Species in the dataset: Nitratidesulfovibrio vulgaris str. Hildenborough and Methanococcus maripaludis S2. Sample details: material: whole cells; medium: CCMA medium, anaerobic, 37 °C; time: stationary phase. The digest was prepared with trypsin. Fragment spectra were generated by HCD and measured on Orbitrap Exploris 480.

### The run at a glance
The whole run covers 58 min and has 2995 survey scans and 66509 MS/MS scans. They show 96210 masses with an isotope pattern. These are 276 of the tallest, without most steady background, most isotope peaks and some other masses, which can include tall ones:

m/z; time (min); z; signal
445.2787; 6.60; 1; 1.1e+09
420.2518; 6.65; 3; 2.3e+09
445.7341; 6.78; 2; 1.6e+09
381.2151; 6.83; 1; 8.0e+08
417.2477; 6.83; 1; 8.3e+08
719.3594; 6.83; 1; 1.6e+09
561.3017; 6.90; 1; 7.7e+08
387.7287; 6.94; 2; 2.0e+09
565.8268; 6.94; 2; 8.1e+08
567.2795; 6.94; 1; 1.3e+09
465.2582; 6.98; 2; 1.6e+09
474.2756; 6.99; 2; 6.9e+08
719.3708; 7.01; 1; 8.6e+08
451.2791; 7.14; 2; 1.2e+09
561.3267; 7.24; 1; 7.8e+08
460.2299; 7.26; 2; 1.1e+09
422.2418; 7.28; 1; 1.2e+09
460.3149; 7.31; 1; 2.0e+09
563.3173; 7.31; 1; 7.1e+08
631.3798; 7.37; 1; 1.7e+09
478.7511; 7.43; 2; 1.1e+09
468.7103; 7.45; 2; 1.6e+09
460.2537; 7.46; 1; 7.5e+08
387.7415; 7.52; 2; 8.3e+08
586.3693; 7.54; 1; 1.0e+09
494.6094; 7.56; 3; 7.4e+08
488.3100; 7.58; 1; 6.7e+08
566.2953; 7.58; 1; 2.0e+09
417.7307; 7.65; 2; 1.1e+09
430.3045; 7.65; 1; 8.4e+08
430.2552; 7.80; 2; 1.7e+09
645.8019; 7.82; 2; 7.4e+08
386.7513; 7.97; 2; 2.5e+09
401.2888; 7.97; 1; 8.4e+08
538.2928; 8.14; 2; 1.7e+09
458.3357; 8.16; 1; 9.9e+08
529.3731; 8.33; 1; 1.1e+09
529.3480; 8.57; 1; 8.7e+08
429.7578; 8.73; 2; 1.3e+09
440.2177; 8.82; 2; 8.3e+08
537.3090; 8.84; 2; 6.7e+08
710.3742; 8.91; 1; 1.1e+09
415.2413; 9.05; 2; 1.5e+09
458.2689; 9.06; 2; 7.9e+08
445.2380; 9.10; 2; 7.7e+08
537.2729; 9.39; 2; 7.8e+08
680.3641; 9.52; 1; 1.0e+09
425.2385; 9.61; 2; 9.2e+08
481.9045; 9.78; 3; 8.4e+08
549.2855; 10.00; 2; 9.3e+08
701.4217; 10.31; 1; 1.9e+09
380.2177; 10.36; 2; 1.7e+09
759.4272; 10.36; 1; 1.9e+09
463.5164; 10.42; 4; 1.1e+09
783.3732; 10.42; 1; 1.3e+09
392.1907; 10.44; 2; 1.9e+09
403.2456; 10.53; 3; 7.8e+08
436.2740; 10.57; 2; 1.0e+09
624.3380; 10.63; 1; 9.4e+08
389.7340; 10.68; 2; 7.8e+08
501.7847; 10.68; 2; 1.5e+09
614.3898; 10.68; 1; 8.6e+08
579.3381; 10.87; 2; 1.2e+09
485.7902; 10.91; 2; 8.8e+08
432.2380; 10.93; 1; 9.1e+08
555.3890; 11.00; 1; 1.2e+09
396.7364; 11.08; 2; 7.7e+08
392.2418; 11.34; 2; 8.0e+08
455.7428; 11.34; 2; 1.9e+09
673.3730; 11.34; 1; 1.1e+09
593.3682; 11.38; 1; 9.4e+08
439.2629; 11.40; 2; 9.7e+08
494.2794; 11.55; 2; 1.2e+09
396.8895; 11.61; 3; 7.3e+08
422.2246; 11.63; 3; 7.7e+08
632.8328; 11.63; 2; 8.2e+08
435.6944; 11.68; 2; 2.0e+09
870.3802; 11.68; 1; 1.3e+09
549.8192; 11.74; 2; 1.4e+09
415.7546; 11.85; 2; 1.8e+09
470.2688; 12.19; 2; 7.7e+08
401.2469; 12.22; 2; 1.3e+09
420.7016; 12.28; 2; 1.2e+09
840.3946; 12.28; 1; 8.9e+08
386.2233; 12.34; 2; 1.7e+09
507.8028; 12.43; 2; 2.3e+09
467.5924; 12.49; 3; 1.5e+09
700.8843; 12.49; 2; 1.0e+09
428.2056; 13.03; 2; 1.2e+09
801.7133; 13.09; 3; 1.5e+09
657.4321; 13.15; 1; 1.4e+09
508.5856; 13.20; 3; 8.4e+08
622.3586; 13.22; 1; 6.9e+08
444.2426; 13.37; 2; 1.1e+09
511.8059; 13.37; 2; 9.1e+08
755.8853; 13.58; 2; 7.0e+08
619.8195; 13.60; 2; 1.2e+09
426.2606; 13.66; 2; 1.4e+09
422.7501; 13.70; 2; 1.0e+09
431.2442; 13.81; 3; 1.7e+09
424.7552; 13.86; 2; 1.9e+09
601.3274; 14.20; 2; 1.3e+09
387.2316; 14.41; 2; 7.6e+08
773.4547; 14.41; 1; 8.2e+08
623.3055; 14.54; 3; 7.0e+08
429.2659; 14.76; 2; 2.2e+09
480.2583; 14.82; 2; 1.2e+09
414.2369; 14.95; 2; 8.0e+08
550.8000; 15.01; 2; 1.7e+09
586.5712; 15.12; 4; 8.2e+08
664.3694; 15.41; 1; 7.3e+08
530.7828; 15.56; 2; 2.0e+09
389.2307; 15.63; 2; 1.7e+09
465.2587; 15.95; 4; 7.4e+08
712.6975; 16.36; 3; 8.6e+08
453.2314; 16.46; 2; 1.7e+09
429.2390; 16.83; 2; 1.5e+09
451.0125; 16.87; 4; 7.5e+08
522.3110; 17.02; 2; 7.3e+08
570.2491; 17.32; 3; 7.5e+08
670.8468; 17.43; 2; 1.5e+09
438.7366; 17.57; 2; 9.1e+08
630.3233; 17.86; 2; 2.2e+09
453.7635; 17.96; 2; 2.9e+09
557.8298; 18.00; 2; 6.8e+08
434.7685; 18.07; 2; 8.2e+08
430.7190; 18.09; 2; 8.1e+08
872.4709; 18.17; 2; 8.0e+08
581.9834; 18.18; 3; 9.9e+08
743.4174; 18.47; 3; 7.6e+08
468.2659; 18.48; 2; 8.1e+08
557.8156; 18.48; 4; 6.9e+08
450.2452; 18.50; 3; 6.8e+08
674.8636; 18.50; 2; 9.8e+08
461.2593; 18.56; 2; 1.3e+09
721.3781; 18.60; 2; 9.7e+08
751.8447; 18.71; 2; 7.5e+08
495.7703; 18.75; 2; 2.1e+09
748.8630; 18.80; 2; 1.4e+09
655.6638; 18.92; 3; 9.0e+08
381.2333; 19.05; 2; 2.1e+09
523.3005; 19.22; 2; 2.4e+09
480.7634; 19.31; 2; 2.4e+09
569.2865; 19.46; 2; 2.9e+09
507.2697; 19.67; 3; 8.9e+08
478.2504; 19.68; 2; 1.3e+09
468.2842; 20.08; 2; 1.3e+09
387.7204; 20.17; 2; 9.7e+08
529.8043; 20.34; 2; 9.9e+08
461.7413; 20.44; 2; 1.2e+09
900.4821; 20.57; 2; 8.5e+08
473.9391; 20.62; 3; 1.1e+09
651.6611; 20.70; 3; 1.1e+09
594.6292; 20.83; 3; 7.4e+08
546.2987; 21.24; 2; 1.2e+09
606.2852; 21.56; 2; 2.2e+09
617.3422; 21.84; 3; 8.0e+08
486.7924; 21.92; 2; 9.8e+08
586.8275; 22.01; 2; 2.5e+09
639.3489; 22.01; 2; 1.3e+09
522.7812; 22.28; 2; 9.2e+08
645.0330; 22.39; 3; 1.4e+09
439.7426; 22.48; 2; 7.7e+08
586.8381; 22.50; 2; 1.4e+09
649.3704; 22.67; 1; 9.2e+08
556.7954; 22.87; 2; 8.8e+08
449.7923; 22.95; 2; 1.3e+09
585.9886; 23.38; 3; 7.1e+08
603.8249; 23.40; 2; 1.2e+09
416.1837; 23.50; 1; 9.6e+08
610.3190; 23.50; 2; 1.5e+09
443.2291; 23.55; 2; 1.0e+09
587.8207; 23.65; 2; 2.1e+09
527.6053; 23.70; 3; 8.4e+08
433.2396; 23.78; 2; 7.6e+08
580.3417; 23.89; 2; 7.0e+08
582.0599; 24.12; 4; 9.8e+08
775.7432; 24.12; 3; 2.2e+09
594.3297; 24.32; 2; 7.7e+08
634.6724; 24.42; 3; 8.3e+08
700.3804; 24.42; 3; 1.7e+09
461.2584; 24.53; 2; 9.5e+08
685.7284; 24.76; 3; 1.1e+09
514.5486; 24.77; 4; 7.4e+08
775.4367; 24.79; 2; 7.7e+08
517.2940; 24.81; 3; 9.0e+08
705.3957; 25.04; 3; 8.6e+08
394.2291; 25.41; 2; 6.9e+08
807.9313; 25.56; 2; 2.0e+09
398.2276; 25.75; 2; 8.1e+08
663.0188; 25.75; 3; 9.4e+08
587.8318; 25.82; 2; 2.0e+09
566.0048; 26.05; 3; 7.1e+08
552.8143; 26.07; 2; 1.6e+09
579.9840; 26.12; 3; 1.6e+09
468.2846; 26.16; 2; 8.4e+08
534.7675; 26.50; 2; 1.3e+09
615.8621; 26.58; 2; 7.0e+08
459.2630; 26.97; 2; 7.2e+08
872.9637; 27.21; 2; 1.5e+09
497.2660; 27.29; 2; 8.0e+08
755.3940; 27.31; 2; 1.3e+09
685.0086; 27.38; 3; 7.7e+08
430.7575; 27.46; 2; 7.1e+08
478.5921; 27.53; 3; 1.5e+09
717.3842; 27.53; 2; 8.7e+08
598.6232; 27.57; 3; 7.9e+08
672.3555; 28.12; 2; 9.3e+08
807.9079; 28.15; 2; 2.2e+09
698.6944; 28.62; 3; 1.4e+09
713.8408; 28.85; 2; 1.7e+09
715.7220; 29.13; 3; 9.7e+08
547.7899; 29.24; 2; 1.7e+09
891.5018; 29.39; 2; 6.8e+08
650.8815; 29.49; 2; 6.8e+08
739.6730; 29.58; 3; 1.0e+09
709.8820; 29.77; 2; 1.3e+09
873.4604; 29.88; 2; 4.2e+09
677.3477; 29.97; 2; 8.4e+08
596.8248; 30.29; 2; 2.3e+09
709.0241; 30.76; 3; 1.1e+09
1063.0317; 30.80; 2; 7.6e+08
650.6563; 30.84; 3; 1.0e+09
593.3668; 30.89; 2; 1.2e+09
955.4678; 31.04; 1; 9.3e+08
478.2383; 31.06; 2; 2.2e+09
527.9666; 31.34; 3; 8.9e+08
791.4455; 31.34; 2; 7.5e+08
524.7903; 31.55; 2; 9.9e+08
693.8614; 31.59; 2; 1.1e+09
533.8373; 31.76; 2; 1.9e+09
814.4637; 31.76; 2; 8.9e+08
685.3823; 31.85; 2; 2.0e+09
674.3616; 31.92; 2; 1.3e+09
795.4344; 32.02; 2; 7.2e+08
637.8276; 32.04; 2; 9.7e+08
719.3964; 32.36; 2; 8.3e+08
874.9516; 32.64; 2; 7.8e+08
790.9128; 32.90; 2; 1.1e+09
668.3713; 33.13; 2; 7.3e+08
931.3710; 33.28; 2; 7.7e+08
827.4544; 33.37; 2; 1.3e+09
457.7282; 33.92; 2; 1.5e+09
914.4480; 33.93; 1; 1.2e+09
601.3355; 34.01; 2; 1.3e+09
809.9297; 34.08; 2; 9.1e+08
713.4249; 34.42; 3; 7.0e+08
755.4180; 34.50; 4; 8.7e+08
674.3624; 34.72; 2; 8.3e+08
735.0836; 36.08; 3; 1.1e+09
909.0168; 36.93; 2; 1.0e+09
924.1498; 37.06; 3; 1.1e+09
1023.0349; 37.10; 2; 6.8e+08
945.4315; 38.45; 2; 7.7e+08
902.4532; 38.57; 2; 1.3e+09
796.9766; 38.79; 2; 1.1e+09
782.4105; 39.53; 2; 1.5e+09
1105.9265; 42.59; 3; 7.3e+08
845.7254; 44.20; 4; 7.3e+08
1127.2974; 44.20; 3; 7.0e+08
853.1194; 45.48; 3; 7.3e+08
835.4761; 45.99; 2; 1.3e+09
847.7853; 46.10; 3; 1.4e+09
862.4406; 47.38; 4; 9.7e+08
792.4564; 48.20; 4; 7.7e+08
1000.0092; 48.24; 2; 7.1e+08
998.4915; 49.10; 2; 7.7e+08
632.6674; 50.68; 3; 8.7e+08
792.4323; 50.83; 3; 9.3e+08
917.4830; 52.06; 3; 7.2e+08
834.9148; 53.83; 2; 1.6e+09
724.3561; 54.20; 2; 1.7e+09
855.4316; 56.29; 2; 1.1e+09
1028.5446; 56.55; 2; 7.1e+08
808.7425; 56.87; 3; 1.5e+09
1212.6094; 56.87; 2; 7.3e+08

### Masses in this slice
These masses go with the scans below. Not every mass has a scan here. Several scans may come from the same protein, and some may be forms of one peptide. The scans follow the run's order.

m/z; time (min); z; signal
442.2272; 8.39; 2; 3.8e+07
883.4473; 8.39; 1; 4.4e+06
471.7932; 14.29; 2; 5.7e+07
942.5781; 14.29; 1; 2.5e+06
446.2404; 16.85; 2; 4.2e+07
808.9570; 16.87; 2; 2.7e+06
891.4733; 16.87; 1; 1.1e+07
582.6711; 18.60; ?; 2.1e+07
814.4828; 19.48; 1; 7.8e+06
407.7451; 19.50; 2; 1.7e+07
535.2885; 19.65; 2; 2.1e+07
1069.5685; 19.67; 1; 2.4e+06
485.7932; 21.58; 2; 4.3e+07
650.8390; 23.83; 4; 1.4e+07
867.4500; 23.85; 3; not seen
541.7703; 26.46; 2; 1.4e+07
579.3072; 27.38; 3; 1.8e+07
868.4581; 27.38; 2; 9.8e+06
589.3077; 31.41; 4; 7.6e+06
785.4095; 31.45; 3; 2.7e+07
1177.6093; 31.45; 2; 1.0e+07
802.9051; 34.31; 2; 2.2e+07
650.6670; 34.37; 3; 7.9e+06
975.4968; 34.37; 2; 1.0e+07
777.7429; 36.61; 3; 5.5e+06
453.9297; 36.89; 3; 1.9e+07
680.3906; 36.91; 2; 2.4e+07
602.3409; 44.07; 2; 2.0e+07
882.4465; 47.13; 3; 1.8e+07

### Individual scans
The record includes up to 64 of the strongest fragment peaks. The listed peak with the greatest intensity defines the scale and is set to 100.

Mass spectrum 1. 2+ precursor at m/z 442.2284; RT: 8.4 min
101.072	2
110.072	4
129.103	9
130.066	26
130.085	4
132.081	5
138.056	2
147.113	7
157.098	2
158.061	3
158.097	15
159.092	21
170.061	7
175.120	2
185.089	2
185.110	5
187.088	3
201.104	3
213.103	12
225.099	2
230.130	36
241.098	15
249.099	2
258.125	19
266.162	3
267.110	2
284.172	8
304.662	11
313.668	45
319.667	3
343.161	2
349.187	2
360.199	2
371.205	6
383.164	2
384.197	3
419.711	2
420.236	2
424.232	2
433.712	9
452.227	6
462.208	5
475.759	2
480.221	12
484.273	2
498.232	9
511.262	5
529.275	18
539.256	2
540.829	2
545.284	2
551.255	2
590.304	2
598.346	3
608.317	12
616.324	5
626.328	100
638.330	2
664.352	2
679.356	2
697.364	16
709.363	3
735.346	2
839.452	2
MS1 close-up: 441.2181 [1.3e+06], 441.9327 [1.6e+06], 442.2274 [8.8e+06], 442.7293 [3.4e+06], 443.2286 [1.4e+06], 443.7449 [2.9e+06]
Interpreted peaks:
147.11  y(1)
284.17  y(2)
371.21  y(3)
529.28  y(5)
626.33  y(6)
313.67  y(6)++
697.36  y(7)
349.19  y(7)++
258.13  b(2)
129.10  y(1)-H2O
130.09  y(1)-NH3
266.16  y(2)-H2O
424.23  y(4)-H2O
511.26  y(5)-H2O
608.32  y(6)-H2O
304.66  y(6)-H2O++
679.36  y(7)-H2O
230.13  a(2)
433.71  prec-NH3++
225.10  int. SH
343.16  int. PSAS
480.22  int. PSASH
110.07  imm(H)
159.09  imm(W)
Best match: WAPSASHK - 0.99

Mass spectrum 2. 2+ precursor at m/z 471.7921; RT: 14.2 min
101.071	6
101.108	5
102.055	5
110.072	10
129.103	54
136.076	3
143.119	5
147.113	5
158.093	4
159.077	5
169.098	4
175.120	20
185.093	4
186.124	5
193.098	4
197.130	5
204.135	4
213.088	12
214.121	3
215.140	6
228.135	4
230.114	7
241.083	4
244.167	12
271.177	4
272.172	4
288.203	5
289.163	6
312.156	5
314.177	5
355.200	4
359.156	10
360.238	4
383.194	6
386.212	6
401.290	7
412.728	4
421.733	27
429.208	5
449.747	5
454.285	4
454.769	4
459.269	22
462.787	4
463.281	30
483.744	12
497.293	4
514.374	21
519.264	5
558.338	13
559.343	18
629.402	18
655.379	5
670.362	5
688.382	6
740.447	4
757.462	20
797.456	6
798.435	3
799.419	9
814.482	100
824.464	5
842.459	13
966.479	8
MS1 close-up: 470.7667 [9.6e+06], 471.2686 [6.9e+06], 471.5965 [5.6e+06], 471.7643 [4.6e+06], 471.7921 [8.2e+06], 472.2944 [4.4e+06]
Interpreted peaks:
175.12  y(1)
288.20  y(2)
401.29  y(3)
514.37  y(4)
629.40  y(5)
757.46  y(6)
814.48  y(7)
186.12  b(2)
314.18  b(3)
429.21  b(4)
655.38  b(6)
158.09  y(1)-NH3
271.18  y(2)-NH3
797.46  y(7)-NH3
169.10  b(2)-NH3
101.11  a(1)
462.79  prec-H2O++
463.28  prec-NH3++
101.07  imm(Q)
Best match: KGQDLILR - 0.99

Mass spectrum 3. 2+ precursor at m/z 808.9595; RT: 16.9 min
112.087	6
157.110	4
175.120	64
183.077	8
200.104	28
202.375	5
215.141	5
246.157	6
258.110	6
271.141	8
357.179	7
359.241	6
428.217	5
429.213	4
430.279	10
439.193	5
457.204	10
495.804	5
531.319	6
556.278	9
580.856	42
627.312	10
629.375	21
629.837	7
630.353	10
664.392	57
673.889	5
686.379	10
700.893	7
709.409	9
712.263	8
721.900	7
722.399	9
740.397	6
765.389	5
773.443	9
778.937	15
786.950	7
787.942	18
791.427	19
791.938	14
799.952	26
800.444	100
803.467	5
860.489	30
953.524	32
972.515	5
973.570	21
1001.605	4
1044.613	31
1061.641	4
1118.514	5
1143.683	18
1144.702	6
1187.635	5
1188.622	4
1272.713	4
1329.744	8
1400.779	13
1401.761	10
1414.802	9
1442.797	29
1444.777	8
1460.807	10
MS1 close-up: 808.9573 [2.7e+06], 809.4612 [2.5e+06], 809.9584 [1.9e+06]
Interpreted peaks:
175.12  y(1)
580.86  y(9)++
709.41  y(11)++
200.10  b(2)
457.20  b(4)
1442.80  b(12)
721.90  b(12)++
157.11  y(1)-H2O
1143.68  y(9)-NH3
1400.78  y(11)-NH3
700.89  y(11)-NH3++
183.08  b(2)-NH3
439.19  b(4)-H2O
1414.80  a(12)
799.95  prec-H2O++
800.44  prec-NH3++
258.11  int. EQ
112.09  imm(R-NH3)
722.40  b(12)++ isotope
Best match: QAEQFLRGRRSIR - 0.30

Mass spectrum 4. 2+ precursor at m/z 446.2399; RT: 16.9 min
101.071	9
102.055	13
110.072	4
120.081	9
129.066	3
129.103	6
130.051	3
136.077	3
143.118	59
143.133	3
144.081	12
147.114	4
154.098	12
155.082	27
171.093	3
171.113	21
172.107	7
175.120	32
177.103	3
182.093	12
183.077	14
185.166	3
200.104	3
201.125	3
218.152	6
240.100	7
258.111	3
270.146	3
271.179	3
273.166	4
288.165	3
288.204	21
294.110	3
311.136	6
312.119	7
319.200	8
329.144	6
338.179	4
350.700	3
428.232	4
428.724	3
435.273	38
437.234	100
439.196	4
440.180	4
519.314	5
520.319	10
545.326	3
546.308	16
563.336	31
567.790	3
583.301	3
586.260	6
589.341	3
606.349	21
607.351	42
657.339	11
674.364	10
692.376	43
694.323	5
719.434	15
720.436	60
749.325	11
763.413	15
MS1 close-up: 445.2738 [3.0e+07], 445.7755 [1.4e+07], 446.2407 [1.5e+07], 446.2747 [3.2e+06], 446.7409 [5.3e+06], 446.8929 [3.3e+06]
Interpreted peaks:
175.12  y(1)
288.20  y(2)
435.27  y(3)
563.34  y(4)
692.38  y(5)
763.41  y(6)
200.10  b(2)
329.14  b(3)
271.18  y(2)-NH3
545.33  y(4)-H2O
546.31  y(4)-NH3
674.36  y(5)-H2O
338.18  y(5)-NH3++
182.09  b(2)-H2O
183.08  b(2)-NH3
311.14  b(3)-H2O
312.12  b(3)-NH3
439.20  b(4)-H2O
440.18  b(4)-NH3
586.26  b(5)-H2O
101.07  a(1)
172.11  a(2)
437.23  prec-H2O++
240.10  int. EQ-H2O
258.11  int. EQ
102.06  imm(E)
120.08  imm(F)
Best match: QAEQFLR - 0.99
Likely co-fragmented peptide: AVISSLTAK, 2+, precursor 445.27. Ions: y(1) 147.11, b(2) 171.11, y(2) 218.15, y(3) 319.20, y(5) 519.31, y(6) 606.35, y(7) 719.43

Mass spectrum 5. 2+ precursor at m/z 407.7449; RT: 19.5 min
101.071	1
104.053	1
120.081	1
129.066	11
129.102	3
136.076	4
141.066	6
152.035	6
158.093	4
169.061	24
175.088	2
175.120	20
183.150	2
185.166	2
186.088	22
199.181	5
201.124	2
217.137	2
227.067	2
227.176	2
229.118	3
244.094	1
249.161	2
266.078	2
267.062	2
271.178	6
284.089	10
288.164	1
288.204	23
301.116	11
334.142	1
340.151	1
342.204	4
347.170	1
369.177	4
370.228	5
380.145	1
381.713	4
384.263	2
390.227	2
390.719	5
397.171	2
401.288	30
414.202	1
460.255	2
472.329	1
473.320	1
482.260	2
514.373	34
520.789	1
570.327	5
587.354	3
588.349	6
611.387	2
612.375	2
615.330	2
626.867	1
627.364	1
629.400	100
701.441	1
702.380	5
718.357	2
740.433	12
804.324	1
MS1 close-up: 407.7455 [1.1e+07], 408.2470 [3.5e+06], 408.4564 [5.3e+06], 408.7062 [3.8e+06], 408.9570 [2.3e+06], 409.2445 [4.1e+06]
Relative to scan 2, the neutral mass is about 128.09 Da lighter. The peaks in common include that scan's y(1), y(2), y(3), y(4) and y(5). Shifted by that mass: that scan's b(3) to 186.09 (b(2) here), b(4) to 301.12 (b(3) here).
Interpreted peaks:
175.12  y(1)
288.20  y(2)
401.29  y(3)
514.37  y(4)
629.40  y(5)
186.09  b(2)
301.12  b(3)
414.20  b(4)
271.18  y(2)-NH3
384.26  y(3)-NH3
611.39  y(5)-H2O
612.38  y(5)-NH3
740.43  y(6)-NH3
370.23  y(6)-H2O++
169.06  b(2)-NH3
284.09  b(3)-NH3
397.17  b(4)-NH3
158.09  a(2)
199.18  int. LI-CO
201.12  int. DL-CO
227.18  int. LI
229.12  int. DL
244.09  int. QD
342.20  int. DLI
101.07  imm(Q)
Best match: GQDLILR - 0.99

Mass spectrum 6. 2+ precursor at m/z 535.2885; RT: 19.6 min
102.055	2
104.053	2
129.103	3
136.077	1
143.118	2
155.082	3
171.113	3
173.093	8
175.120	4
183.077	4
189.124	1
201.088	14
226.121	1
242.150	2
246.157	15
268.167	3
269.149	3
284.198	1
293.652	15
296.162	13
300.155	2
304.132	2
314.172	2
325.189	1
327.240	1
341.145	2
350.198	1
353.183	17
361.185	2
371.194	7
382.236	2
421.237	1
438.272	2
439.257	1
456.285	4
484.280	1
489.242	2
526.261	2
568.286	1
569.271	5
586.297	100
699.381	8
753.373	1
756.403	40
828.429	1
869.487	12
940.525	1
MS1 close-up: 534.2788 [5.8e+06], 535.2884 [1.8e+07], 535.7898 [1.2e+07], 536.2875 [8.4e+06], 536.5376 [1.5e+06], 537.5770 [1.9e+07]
Interpreted peaks:
175.12  y(1)
246.16  y(2)
361.19  y(3)
489.24  y(4)
586.30  y(5)
293.65  y(5)++
699.38  y(6)
350.20  y(6)++
756.40  y(7)
869.49  y(8)
940.53  y(9)
201.09  b(2)
314.17  b(3)
371.19  b(4)
484.28  b(5)
568.29  y(5)-H2O
569.27  y(5)-NH3
183.08  b(2)-H2O
296.16  b(3)-H2O
353.18  b(4)-H2O
102.06  a(1)
173.09  a(2)
456.29  a(5)
143.12  int. LG-CO
171.11  int. LG
226.12  int. PQ
242.15  int. ALG
268.17  int. GLP
284.20  int. LGL
341.15  int. PQD
Best match: EALGLPQDAR - 0.99

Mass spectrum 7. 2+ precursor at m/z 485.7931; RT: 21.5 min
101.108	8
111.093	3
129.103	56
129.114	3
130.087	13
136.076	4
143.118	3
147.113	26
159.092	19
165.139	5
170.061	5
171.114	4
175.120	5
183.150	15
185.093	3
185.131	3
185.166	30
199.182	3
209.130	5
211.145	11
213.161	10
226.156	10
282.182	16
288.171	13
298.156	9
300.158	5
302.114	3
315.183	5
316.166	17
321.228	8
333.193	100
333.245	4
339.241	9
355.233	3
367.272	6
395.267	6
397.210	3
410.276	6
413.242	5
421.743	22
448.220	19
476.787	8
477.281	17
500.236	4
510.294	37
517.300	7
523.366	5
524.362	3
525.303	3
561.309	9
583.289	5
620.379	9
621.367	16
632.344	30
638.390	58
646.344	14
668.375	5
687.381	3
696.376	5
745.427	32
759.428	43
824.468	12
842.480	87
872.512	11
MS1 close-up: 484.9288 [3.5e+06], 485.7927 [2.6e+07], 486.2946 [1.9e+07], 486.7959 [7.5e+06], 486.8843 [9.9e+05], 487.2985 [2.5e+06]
Interpreted peaks:
147.11  y(1)
333.19  y(2)
448.22  y(3)
561.31  y(4)
632.34  y(5)
745.43  y(6)
842.48  y(7)
421.74  y(7)++
226.16  b(2)
339.24  b(3)
410.28  b(4)
523.37  b(5)
638.39  b(6)
824.47  b(7)
129.10  y(1)-H2O
130.09  y(1)-NH3
315.18  y(2)-H2O
316.17  y(2)-NH3
209.13  b(2)-NH3
321.23  b(3)-H2O
620.38  b(6)-H2O
621.37  b(6)-NH3
101.11  a(1)
476.79  prec-H2O++
477.28  prec-NH3++
183.15  int. PL-CO
185.13  int. LA
211.15  int. PL
282.18  int. PLA
300.16  int. AID
302.11  int. DW
395.27  int. PLAI
413.24  int. LAID
510.29  int. PLAID
696.38  int. PLAIDW
159.09  imm(W)
Best match: KPLAIDWK - 0.99

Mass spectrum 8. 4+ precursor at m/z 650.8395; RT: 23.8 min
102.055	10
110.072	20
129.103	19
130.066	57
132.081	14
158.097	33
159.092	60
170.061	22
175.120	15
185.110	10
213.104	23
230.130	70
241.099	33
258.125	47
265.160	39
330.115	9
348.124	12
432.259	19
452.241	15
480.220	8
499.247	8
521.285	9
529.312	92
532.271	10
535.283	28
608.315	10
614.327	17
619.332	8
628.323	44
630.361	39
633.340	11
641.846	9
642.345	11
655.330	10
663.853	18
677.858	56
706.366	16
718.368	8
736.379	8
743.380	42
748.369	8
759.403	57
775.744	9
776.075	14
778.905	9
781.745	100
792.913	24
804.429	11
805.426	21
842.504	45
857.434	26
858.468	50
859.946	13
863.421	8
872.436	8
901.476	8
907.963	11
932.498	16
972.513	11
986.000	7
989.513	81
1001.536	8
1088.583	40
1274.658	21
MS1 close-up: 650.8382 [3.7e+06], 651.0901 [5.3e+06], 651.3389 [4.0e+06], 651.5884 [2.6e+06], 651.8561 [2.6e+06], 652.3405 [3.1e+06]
Interpreted peaks:
175.12  y(1)
432.26  y(4)
529.31  y(5)
265.16  y(5)++
630.36  y(6)
759.40  y(7)
858.47  y(8)
989.51  y(9)
1088.58  y(10)
1274.66  y(11)
706.37  y(12)++
804.43  y(14)++
932.50  y(16)++
781.75  y(21)+++
805.43  y(22)+++
258.13  b(2)
986.00  b(17)++
859.95  y(15)-NH3++
655.33  b(12)-NH3++
748.37  b(13)-NH3++
863.42  b(15)-NH3++
230.13  a(2)
480.22  int. PSASH
608.32  int. PSASHK
102.06  imm(E)
110.07  imm(H)
159.09  imm(W)
Best match: WAPSASHKQPVHWVMVETPSAVR - 0.99

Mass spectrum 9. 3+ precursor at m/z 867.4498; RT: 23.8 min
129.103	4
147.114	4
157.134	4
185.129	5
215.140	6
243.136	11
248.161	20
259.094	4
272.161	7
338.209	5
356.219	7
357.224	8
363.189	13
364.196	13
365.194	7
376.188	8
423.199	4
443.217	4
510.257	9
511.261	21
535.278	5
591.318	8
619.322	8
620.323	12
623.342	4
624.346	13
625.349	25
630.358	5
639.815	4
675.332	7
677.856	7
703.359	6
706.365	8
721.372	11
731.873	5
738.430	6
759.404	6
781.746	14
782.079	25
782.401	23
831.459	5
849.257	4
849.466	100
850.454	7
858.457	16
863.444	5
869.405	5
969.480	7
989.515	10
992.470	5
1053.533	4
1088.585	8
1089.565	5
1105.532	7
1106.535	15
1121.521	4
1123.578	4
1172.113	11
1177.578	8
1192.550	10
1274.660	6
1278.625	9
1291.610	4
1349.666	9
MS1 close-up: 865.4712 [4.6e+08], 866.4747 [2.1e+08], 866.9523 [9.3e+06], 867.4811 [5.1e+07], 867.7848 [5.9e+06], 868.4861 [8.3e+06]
The same neutral mass as scan 8, at another charge and at about the same time. The peaks in common include scan 8's y(6), y(7), y(9), y(10), y(11), y(12)++ and y(21)+++.
Interpreted peaks:
630.36  y(6)
759.40  y(7)
989.52  y(9)
1088.59  y(10)
1274.66  y(11)
706.37  y(12)++
1123.58  y(20)++
1172.11  y(21)++
781.75  y(21)+++
782.08  y(21)+++ isotope
Best match: WAPSASHKQPVHWVMVETPSAVR - 0.90
Likely co-fragmented peptide: AIEEVAEETGNPEFAK, 2+, precursor 867.42. Ions: y(1) 147.11, b(2) 185.13, b(4) 443.22, y(5) 591.32, y(9) 992.47, y(10) 1121.52, y(11) 1192.55

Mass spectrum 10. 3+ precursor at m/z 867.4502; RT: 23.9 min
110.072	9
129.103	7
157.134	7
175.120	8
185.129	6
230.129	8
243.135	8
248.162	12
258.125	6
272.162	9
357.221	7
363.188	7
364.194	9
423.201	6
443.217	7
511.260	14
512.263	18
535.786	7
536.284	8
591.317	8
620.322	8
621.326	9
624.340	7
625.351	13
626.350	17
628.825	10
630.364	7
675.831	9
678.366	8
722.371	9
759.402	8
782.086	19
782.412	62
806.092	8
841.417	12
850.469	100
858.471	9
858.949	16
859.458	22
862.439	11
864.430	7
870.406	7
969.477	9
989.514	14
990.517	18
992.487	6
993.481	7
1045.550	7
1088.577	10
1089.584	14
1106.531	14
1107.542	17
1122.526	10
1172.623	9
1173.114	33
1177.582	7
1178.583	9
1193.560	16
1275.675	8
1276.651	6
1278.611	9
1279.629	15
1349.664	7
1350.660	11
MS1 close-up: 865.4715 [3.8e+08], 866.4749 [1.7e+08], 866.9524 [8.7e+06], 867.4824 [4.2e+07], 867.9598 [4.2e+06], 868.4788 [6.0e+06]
Same neutral mass as scan 8, in a different charge state and at about the same time. The peaks in common include that scan's b(2), y(1), y(6), y(7), y(8), y(9) and y(10).
Interpreted peaks:
175.12  y(1)
630.36  y(6)
759.40  y(7)
858.47  y(8)
989.51  y(9)
1088.58  y(10)
258.13  b(2)
535.79  y(10)-H2O++
536.28  y(10)-NH3++
628.83  y(11)-H2O++
859.46  y(15)-H2O++
230.13  a(2)
110.07  imm(H)
1089.58  y(10) isotope
Best match: WAPSASHKQPVHWVMVETPSAVR - 0.90

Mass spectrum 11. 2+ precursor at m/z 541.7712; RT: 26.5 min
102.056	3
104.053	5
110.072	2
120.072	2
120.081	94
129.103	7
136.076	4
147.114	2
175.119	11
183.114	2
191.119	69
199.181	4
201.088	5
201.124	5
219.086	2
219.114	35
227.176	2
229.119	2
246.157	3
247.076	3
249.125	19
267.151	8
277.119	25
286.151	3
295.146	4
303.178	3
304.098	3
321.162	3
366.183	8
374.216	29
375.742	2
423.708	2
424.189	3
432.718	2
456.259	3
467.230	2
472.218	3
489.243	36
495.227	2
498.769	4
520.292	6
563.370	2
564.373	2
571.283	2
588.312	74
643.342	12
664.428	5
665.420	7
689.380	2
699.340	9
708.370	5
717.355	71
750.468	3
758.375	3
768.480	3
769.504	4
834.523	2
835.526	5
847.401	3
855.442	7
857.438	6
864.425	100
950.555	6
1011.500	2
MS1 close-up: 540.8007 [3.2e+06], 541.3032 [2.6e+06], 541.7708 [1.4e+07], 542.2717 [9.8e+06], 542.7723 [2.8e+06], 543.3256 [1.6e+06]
Interpreted peaks:
175.12  y(1)
303.18  y(2)
374.22  y(3)
489.24  y(4)
588.31  y(5)
717.36  y(6)
864.43  y(7)
432.72  y(7)++
1011.50  y(8)
219.11  b(2)
366.18  b(3)
495.23  b(4)
286.15  y(2)-NH3
472.22  y(4)-NH3
571.28  y(5)-NH3
699.34  y(6)-H2O
847.40  y(7)-NH3
423.71  y(7)-H2O++
191.12  a(2)
467.23  a(4)
201.12  int. EV-CO
229.12  int. EV
249.13  int. FE-CO
267.15  int. FF-CO
277.12  int. FE
295.15  int. FF
424.19  int. FFE
102.06  imm(E)
120.08  imm(F)
Best match: AFFEVDAQR - 0.99

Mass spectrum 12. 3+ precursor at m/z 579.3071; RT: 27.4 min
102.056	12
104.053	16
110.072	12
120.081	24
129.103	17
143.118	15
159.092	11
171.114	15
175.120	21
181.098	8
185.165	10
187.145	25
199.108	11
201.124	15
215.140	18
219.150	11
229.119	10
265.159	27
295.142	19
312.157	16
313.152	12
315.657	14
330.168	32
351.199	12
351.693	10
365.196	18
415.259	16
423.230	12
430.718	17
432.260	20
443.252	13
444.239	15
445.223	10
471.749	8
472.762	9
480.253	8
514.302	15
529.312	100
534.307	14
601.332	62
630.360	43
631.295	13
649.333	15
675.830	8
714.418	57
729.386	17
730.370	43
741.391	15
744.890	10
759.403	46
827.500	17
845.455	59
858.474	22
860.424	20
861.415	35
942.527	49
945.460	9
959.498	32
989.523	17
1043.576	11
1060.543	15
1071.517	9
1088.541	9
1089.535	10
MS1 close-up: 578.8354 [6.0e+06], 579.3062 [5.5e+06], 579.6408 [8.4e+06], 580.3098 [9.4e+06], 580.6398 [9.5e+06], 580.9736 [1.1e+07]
Against scan 10, the neutral mass is about 864.43 Da lighter. Shared peaks include scan 10's y(1), y(6), y(7) and y(8).
Interpreted peaks:
175.12  y(1)
432.26  y(4)
529.31  y(5)
265.16  y(5)++
630.36  y(6)
759.40  y(7)
858.47  y(8)
741.39  y(7)-H2O
444.24  b(4)-H2O
445.22  b(4)-NH3
631.30  b(5)-NH3
729.39  b(6)-H2O
730.37  b(6)-NH3
365.20  b(6)-H2O++
860.42  b(7)-H2O
861.42  b(7)-NH3
430.72  b(7)-H2O++
959.50  b(8)-H2O
480.25  b(8)-H2O++
1088.54  b(9)-H2O
143.12  int. AV-CO
171.11  int. AV
181.10  int. TP-H2O
199.11  int. TP
201.12  int. VE-CO
229.12  int. VE
102.06  imm(E)
104.05  imm(M)
110.07  imm(H)
159.09  imm(W)
1089.54  b(9)-H2O isotope
Best match: QPVHWVMVETPSAVR - 0.99
Likely co-fragmented peptide: LTDIISPIER, 2+, precursor 578.84. Ions: b(2) 215.14, b(3) 330.17, b(4) 443.25, y(4) 514.30, y(5) 601.33, y(6) 714.42, y(7) 827.50, y(8) 942.53, y(9) 1043.58

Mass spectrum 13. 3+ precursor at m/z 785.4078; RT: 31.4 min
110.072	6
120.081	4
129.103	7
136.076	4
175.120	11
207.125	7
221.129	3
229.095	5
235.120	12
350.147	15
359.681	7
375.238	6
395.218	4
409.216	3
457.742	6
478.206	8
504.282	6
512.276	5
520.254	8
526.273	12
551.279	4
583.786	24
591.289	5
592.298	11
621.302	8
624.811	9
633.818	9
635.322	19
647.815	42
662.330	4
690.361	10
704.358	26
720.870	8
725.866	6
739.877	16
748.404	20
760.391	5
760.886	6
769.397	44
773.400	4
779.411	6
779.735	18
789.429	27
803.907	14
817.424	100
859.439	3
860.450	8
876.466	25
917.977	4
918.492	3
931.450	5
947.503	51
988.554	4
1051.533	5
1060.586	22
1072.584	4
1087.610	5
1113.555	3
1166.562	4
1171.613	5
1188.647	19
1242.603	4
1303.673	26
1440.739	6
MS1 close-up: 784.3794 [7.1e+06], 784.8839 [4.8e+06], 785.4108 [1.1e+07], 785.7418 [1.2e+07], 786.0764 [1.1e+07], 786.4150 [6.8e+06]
Interpreted peaks:
175.12  y(1)
375.24  y(3)
504.28  y(4)
635.32  y(5)
748.40  y(6)
876.47  y(7)
947.50  y(8)
1060.59  y(9)
1188.65  y(10)
1303.67  y(11)
1440.74  y(12)
720.87  y(12)++
769.40  y(13)++
917.98  y(16)++
520.25  b(4)
621.30  b(5)
359.68  b(6)++
817.42  b(7)
409.22  b(7)++
457.74  b(8)++
1051.53  b(9)
526.27  b(9)++
1166.56  b(10)
583.79  b(10)++
647.82  b(11)++
704.36  b(12)++
739.88  b(13)++
803.91  b(14)++
860.45  b(15)++
859.44  y(7)-NH3
1171.61  y(10)-NH3
760.39  y(13)-H2O++
760.89  y(13)-NH3++
221.13  a(2)
789.43  a(7)
779.74  prec-NH3+++
207.13  int. PH-CO
235.12  int. PH
350.15  int. PHD
478.21  int. PHDQ
591.29  int. PHDQL
662.33  int. PHDQLA
110.07  imm(H)
120.08  imm(F)
Best match: TFRDTPVPHDQLAQIMETVR - 0.99

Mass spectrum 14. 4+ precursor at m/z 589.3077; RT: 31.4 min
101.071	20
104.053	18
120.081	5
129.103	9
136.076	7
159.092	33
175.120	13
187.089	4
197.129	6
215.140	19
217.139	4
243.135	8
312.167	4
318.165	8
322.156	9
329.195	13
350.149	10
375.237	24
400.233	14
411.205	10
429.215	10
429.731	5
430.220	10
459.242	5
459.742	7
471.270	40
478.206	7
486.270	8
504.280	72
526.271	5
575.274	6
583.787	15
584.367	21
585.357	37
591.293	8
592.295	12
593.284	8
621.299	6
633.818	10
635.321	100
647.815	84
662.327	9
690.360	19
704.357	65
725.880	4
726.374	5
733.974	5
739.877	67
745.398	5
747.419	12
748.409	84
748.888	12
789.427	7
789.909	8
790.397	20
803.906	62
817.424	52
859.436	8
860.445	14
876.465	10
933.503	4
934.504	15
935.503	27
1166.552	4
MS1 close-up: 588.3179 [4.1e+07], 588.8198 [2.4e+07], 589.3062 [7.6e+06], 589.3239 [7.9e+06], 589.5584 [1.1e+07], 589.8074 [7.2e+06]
The same neutral mass as scan 13, in a different charge state and at about the same time. Recurring here: scan 13's b(14)++, b(15)++, y(1), y(3), y(4), y(5), y(6) and y(7).
Interpreted peaks:
175.12  y(1)
375.24  y(3)
504.28  y(4)
635.32  y(5)
318.17  y(5)++
748.41  y(6)
876.47  y(7)
621.30  b(5)
817.42  b(7)
526.27  b(9)++
583.79  b(10)++
647.82  b(11)++
704.36  b(12)++
739.88  b(13)++
803.91  b(14)++
860.45  b(15)++
486.27  y(4)-H2O
859.44  y(7)-NH3
429.73  y(7)-H2O++
430.22  y(7)-NH3++
575.27  b(10)-NH3++
789.43  a(7)
197.13  int. PV
350.15  int. PHD
478.21  int. PHDQ
591.29  int. PHDQL
662.33  int. PHDQLA
101.07  imm(Q)
104.05  imm(M)
120.08  imm(F)
Best match: TFRDTPVPHDQLAQIMETVR - 0.99
Likely co-fragmented peptide: EIWYIAAPGR, 2+, precursor 588.32. Ions: b(2) 243.14, y(3) 329.20, y(4) 400.23, b(3) 429.22, y(5) 471.27, y(7) 747.42, y(8) 933.50

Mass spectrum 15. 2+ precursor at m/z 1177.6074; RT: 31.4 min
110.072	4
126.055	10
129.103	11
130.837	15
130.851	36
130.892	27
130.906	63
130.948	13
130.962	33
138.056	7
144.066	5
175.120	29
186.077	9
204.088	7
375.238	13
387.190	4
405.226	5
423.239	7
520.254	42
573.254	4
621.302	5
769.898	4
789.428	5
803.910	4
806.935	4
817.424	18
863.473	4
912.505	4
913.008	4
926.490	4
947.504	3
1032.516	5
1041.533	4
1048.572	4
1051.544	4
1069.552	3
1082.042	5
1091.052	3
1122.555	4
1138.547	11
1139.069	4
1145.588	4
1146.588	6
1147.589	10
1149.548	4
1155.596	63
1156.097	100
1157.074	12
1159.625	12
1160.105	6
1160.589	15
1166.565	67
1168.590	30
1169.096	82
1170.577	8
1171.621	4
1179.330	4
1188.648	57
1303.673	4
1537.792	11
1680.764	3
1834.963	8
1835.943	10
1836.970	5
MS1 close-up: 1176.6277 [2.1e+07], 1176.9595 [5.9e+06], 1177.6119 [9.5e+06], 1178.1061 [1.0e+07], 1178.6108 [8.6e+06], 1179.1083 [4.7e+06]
Same neutral mass as scan 13, in a different charge state and at about the same time. Shared peaks include scan 13's b(9), b(10), b(14)++, y(1), y(3), y(8), y(10) and y(11).
Interpreted peaks:
175.12  y(1)
375.24  y(3)
947.50  y(8)
1188.65  y(10)
1303.67  y(11)
1537.79  y(13)
1834.96  y(16)
405.23  b(3)
520.25  b(4)
621.30  b(5)
817.42  b(7)
1051.54  b(9)
1166.57  b(10)
803.91  b(14)++
1171.62  y(10)-NH3
1149.55  b(10)-NH3
1082.04  b(19)-NH3++
789.43  a(7)
1168.59  prec-H2O++
1169.10  prec-NH3++
110.07  imm(H)
Best match: TFRDTPVPHDQLAQIMETVR - 0.99

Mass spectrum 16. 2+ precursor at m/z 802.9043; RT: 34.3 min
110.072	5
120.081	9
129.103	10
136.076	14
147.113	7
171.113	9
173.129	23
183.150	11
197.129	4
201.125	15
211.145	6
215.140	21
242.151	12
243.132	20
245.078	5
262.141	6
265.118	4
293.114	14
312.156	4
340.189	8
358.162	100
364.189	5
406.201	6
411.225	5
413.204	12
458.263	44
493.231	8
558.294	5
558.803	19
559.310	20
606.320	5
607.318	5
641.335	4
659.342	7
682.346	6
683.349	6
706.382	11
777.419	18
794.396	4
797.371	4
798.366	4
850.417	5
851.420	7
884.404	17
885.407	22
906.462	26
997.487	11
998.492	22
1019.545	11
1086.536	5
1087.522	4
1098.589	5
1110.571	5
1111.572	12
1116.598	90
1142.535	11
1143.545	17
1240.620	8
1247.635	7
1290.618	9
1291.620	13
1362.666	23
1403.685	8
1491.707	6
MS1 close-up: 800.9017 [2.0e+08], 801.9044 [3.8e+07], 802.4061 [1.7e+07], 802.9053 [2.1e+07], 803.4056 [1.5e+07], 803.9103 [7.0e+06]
Interpreted peaks:
147.11  y(1)
262.14  y(2)
458.26  y(4)
559.31  y(5)
706.38  y(6)
777.42  y(7)
906.46  y(8)
1019.55  y(9)
1116.60  y(10)
558.80  y(10)++
1247.64  y(11)
1362.67  y(12)
1491.71  y(13)
243.13  b(2)
358.16  b(3)
129.10  y(1)-H2O
1098.59  y(10)-H2O
215.14  a(2)
183.15  int. PI-CO
197.13  int. PV
211.15  int. PI
245.08  int. ED
312.16  int. PVD
340.19  int. PIE
411.23  int. PIEA
413.20  int. TPVD
558.29  int. PIEAF
659.34  int. PIEAFT
120.08  imm(F)
Best match: IEDMPIEAFTPVDK - 0.99

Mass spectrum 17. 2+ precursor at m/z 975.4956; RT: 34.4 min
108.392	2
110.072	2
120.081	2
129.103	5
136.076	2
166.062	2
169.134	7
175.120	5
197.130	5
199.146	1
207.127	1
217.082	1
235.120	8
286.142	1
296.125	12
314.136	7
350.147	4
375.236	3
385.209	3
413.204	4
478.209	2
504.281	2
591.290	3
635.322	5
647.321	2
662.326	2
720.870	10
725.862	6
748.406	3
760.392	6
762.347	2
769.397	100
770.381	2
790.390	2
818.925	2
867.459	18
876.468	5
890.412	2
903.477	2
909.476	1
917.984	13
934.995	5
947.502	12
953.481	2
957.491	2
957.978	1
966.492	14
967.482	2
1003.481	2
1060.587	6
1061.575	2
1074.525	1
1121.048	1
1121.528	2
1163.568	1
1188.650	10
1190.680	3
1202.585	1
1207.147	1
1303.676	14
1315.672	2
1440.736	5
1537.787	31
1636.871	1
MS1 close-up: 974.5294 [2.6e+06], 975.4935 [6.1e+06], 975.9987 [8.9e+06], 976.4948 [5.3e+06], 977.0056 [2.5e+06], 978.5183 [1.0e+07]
Relative to scan 15, the neutral mass is about 404.22 Da lighter. Shared peaks include scan 15's y(1), y(3), y(8), y(10), y(11) and y(13). Moved by the same mass: scan 15's b(5) to 217.08 (b(2) here), b(7) to 413.20 (b(4) here), b(9) to 647.32 (b(6) here), b(10) to 762.35 (b(7) here).
Interpreted peaks:
175.12  y(1)
375.24  y(3)
504.28  y(4)
635.32  y(5)
748.41  y(6)
876.47  y(7)
947.50  y(8)
1060.59  y(9)
1188.65  y(10)
1303.68  y(11)
1440.74  y(12)
720.87  y(12)++
1537.79  y(13)
769.40  y(13)++
818.93  y(14)++
867.46  y(15)++
917.98  y(16)++
217.08  b(2)
314.14  b(3)
413.20  b(4)
647.32  b(6)
762.35  b(7)
890.41  b(8)
1003.48  b(9)
1074.53  b(10)
1202.59  b(11)
1315.67  b(12)
760.39  y(13)-H2O++
909.48  y(16)-NH3++
296.13  b(3)-H2O
286.14  a(3)
385.21  a(4)
966.49  prec-H2O++
169.13  int. PV-CO
197.13  int. PV
207.13  int. PH-CO
235.12  int. PH
350.15  int. PHD
478.21  int. PHDQ
591.29  int. PHDQL
662.33  int. PHDQLA
110.07  imm(H)
Best match: DTPVPHDQLAQIMETVR - 0.99

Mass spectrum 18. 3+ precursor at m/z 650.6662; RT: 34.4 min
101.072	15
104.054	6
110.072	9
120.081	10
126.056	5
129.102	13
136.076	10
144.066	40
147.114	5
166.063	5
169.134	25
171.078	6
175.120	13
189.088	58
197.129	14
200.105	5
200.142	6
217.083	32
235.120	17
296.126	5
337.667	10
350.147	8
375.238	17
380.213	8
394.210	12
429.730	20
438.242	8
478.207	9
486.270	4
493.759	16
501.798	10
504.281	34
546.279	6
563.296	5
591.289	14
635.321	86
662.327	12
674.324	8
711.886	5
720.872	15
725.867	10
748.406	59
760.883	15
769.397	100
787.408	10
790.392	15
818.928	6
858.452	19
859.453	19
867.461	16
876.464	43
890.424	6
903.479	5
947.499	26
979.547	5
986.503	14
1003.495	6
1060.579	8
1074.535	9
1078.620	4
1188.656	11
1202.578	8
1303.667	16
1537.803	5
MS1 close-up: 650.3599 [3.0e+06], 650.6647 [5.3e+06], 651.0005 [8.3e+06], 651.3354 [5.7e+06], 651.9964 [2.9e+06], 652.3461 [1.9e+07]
The same neutral mass as scan 17, at another charge and at about the same time. Shared peaks include that scan's y(9), y(10), y(11), y(12)++, y(13), y(13)++, y(14)++ and y(15)++.
Interpreted peaks:
175.12  y(1)
375.24  y(3)
504.28  y(4)
635.32  y(5)
748.41  y(6)
876.46  y(7)
947.50  y(8)
1060.58  y(9)
1188.66  y(10)
1303.67  y(11)
720.87  y(12)++
1537.80  y(13)
769.40  y(13)++
818.93  y(14)++
867.46  y(15)++
217.08  b(2)
1003.50  b(9)
1074.54  b(10)
1202.58  b(11)
486.27  y(4)-H2O
858.45  y(7)-H2O
429.73  y(7)-H2O++
760.88  y(13)-NH3++
296.13  b(3)-H2O
189.09  a(2)
169.13  int. PV-CO
197.13  int. PV
200.11  int. AQ
235.12  int. PH
350.15  int. PHD
478.21  int. PHDQ
591.29  int. PHDQL
662.33  int. PHDQLA
101.07  imm(Q)
104.05  imm(M)
110.07  imm(H)
859.45  y(7)-H2O isotope
Best match: DTPVPHDQLAQIMETVR - 0.99

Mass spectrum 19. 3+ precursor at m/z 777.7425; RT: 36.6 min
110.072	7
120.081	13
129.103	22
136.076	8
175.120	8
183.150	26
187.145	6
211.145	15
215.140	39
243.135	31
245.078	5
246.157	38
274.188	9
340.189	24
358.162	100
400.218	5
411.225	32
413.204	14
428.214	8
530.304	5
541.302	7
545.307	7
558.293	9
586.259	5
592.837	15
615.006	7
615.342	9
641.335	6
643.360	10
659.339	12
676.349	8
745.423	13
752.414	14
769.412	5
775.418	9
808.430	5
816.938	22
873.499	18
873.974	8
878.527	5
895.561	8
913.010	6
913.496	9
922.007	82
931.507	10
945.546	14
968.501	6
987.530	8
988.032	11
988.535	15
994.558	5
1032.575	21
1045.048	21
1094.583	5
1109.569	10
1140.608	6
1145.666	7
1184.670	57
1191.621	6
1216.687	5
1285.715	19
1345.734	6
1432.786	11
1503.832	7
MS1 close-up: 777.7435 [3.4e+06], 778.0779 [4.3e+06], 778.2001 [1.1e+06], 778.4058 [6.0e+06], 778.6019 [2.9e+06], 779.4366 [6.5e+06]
Against scan 16, this peptide measures about 726.41 Da heavier. Recurring here: scan 16's b(2) and b(3). Moved by the same mass, divided by the ion's charge: scan 16's y(4) to 1184.67 (y(11) here), y(5) to 1285.72 (y(12) here), y(6) to 1432.79 (y(13) here), y(7) to 1503.83 (y(14) here), y(10)++ to 922.01 (y(17)++ here).
Interpreted peaks:
175.12  y(1)
246.16  y(2)
545.31  y(5)
745.42  y(7)
1184.67  y(11)
592.84  y(11)++
1285.72  y(12)
643.36  y(12)++
1432.79  y(13)
1503.83  y(14)
752.41  y(14)++
816.94  y(15)++
922.01  y(17)++
987.53  y(18)++
1045.05  y(19)++
1109.57  y(20)++
243.14  b(2)
358.16  b(3)
586.26  b(5)
808.43  y(15)-NH3++
913.50  y(17)-NH3++
215.14  a(2)
183.15  int. PI-CO
211.15  int. PI
245.08  int. ED
340.19  int. PIE
411.23  int. PIEA
413.20  int. TPVD
558.29  int. PIEAF
659.34  int. PIEAFT
120.08  imm(F)
988.03  y(18)++ isotope
988.54  y(18)++ 2nd isotope
Best match: IEDMPIEAFTPVDKSLAIDAR - 0.99

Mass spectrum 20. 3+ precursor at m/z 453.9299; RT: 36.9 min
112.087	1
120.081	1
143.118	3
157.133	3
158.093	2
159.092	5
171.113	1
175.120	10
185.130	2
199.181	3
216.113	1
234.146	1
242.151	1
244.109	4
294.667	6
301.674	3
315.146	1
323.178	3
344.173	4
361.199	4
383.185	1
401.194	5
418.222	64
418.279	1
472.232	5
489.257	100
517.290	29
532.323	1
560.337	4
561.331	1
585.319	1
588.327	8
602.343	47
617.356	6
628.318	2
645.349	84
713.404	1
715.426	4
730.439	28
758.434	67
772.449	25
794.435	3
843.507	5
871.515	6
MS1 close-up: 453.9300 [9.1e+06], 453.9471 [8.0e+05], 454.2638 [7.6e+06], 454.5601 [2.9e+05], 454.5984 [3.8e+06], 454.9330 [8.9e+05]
Interpreted peaks:
175.12  y(1)
361.20  y(2)
489.26  y(4)
602.34  y(5)
301.67  y(5)++
715.43  y(6)
772.45  y(7)
418.22  b(3)
517.29  b(4)
588.33  b(5)
294.67  b(5)++
645.35  b(6)
323.18  b(6)++
758.43  b(7)
871.52  b(8)
158.09  y(1)-NH3
344.17  y(2)-NH3
472.23  y(4)-NH3
585.32  y(5)-NH3
401.19  b(3)-NH3
628.32  b(6)-NH3
617.36  a(6)
730.44  a(7)
143.12  int. VA-CO
157.13  int. IA-CO
171.11  int. VA
185.13  int. IA
216.11  int. GW-CO
242.15  int. AGL
244.11  int. GW
315.15  int. AGW
112.09  imm(R-NH3)
120.08  imm(F)
159.09  imm(W)
Best match: RFNVAGLIAGWR - 0.99

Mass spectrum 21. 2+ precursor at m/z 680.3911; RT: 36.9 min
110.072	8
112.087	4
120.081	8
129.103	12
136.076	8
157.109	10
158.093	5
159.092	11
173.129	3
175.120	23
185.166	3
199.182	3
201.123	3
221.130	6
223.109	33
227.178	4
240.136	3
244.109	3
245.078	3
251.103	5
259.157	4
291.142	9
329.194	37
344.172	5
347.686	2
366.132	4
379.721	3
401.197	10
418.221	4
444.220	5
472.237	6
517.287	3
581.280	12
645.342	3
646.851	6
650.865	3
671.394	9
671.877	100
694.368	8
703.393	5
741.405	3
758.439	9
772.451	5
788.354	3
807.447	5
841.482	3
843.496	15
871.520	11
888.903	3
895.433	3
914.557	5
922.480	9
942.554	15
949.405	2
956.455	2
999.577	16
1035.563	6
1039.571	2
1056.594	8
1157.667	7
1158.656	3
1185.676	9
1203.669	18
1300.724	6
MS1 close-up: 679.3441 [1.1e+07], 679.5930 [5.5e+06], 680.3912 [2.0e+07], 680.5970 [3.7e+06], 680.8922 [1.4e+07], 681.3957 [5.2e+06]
The same neutral mass as scan 20, in a different charge state and at about the same time. The peaks in common include scan 20's b(3), b(4), b(6), b(7), b(8), y(1) and y(7).
Interpreted peaks:
175.12  y(1)
772.45  y(7)
843.50  y(8)
1056.59  y(10)
1203.67  y(11)
418.22  b(3)
517.29  b(4)
645.34  b(6)
758.44  b(7)
379.72  b(7)++
871.52  b(8)
942.55  b(9)
999.58  b(10)
157.11  y(1)-H2O
158.09  y(1)-NH3
344.17  y(2)-NH3
472.24  y(4)-NH3
1039.57  y(10)-NH3
401.20  b(3)-NH3
741.41  b(7)-NH3
914.56  a(9)
671.88  prec-NH3++
199.18  int. LI-CO
227.18  int. LI
244.11  int. GW
112.09  imm(R-NH3)
120.08  imm(F)
159.09  imm(W)
Best match: RFNVAGLIAGWR - 0.99
Likely co-fragmented peptide: SYDEM[+15.9949]EKDGKILGTVIDILHDPGR, 4+, precursor 680.10. Ions: b(2) 251.10, y(3) 329.19, b(3) 366.13, y(4) 444.22, y(5) 581.28, y(6) 694.37, y(7) 807.45, y(8) 922.48, y(9) 1035.56

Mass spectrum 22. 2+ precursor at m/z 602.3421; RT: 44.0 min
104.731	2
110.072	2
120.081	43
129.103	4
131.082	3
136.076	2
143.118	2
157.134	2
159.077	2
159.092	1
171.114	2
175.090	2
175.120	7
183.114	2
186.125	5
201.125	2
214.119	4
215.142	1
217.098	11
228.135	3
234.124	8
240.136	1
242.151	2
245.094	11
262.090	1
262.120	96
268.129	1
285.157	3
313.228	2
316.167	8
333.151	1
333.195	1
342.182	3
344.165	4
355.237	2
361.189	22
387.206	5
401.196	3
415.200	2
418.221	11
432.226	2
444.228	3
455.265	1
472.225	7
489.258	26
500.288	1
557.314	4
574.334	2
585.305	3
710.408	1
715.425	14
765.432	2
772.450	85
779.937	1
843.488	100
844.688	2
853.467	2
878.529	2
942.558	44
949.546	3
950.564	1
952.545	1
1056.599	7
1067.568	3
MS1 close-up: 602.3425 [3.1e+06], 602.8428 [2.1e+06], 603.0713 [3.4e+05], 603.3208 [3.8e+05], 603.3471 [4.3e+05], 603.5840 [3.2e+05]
Against scan 21, the neutral mass is about 156.10 Da lighter. Recurring here: that scan's y(1), y(7) and y(10). Moved by the same mass: scan 21's b(3) to 262.12 (b(2) here), b(4) to 361.19 (b(3) here).
Interpreted peaks:
175.12  y(1)
418.22  y(3)
489.26  y(4)
772.45  y(7)
942.56  y(9)
1056.60  y(10)
262.12  b(2)
361.19  b(3)
432.23  b(4)
401.20  y(3)-NH3
245.09  b(2)-NH3
344.17  b(3)-NH3
415.20  b(4)-NH3
472.23  b(5)-NH3
585.31  b(6)-NH3
234.12  a(2)
333.20  a(3)
143.12  int. VA-CO
171.11  int. VA
186.13  int. NV-CO
214.12  int. NV
228.14  int. VAG
242.15  int. AGL
285.16  int. NVA
355.24  int. AGLI
120.08  imm(F)
159.09  imm(W)
Best match: FNVAGLIAGWR - 0.99

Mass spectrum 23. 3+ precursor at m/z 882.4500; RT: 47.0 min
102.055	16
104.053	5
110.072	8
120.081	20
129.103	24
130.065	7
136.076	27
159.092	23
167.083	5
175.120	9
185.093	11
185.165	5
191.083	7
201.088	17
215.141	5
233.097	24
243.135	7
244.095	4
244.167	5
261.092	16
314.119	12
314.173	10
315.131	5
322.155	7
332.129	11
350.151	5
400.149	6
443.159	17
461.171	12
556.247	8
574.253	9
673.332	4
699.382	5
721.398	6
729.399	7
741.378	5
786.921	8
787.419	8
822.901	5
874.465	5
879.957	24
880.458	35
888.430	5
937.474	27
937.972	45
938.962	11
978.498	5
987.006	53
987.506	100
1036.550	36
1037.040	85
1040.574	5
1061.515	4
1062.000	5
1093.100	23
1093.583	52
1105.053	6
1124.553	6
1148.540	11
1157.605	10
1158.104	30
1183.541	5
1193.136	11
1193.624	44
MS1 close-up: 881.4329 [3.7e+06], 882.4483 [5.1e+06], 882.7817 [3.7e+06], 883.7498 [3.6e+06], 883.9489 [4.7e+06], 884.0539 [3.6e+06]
Interpreted peaks:
175.12  y(1)
699.38  y(6)
721.40  y(12)++
786.92  y(13)++
879.96  y(14)++
937.47  y(15)++
987.01  y(16)++
1036.55  y(17)++
1093.10  y(18)++
1157.61  y(19)++
1193.14  y(20)++
261.09  b(2)
332.13  b(3)
461.17  b(4)
574.25  b(5)
673.33  b(6)
978.50  y(16)-NH3++
314.12  b(3)-H2O
443.16  b(4)-H2O
556.25  b(5)-H2O
102.06  a(1)
233.10  a(2)
314.17  int. AEL
104.05  imm(M)
159.09  imm(W)
787.42  y(13)++ isotope
880.46  y(14)++ isotope
937.97  y(15)++ isotope
987.51  y(16)++ isotope
Best match: EMAELVVDWMTEVRKENPELAR - 0.99

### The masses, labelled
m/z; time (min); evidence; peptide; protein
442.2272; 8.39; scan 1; WAPSASHK; Nitroreductase family protein (Q72CR3)
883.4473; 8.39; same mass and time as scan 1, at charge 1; WAPSASHK; Nitroreductase family protein (Q72CR3)
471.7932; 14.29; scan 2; KGQDLILR; Nitroreductase family protein (Q72CR3)
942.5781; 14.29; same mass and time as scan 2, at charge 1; KGQDLILR; Nitroreductase family protein (Q72CR3)
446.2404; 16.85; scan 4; QAEQFLR; Nitroreductase family protein (Q72CR3)
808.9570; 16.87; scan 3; QAEQFLRGRRSIR (only a guess); Nitroreductase family protein (Q72CR3), if the peptide is right
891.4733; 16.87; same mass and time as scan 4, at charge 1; QAEQFLR; Nitroreductase family protein (Q72CR3)
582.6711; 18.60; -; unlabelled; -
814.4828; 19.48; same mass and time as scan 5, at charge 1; GQDLILR; Nitroreductase family protein (Q72CR3)
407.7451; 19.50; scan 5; GQDLILR; Nitroreductase family protein (Q72CR3)
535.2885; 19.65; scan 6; EALGLPQDAR; Nitroreductase family protein (Q72CR3)
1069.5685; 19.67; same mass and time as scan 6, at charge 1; EALGLPQDAR; Nitroreductase family protein (Q72CR3)
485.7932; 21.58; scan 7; KPLAIDWK; Nitroreductase family protein (Q72CR3)
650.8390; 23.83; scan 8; WAPSASHKQPVHWVMVETPSAVR; Nitroreductase family protein (Q72CR3)
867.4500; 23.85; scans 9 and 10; WAPSASHKQPVHWVMVETPSAVR; Nitroreductase family protein (Q72CR3)
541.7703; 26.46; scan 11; AFFEVDAQR; Nitroreductase family protein (Q72CR3)
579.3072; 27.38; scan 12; QPVHWVMVETPSAVR; Nitroreductase family protein (Q72CR3)
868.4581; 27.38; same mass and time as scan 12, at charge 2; QPVHWVMVETPSAVR; Nitroreductase family protein (Q72CR3)
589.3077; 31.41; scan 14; TFRDTPVPHDQLAQIMETVR; Nitroreductase family protein (Q72CR3)
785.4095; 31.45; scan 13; TFRDTPVPHDQLAQIMETVR; Nitroreductase family protein (Q72CR3)
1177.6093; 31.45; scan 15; TFRDTPVPHDQLAQIMETVR; Nitroreductase family protein (Q72CR3)
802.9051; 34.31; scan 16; IEDMPIEAFTPVDK; Nitroreductase family protein (Q72CR3)
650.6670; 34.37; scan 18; DTPVPHDQLAQIMETVR; Nitroreductase family protein (Q72CR3)
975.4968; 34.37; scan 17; DTPVPHDQLAQIMETVR; Nitroreductase family protein (Q72CR3)
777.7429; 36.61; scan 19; IEDMPIEAFTPVDKSLAIDAR; Nitroreductase family protein (Q72CR3)
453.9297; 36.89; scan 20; RFNVAGLIAGWR; Nitroreductase family protein (Q72CR3)
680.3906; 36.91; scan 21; RFNVAGLIAGWR; Nitroreductase family protein (Q72CR3)
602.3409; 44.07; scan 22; FNVAGLIAGWR; Nitroreductase family protein (Q72CR3)
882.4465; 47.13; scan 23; EMAELVVDWMTEVRKENPELAR; Nitroreductase family protein (Q72CR3)

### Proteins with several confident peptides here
- Scans 1, 2, 4, 5, 6, 7, 8, 9, 10, 11, 12, 13, 14, 15, 16, 17, 18, 19, 20, 21, 22 and 23: 16 peptides of Nitroreductase family protein (DVU_1220, Q72CR3, Nitratidesulfovibrio vulgaris). These scans cover residues 2-10, 62-89, 96-180, 237-246 and 267-274 of its 274 residues. Scan 3 may belong here too.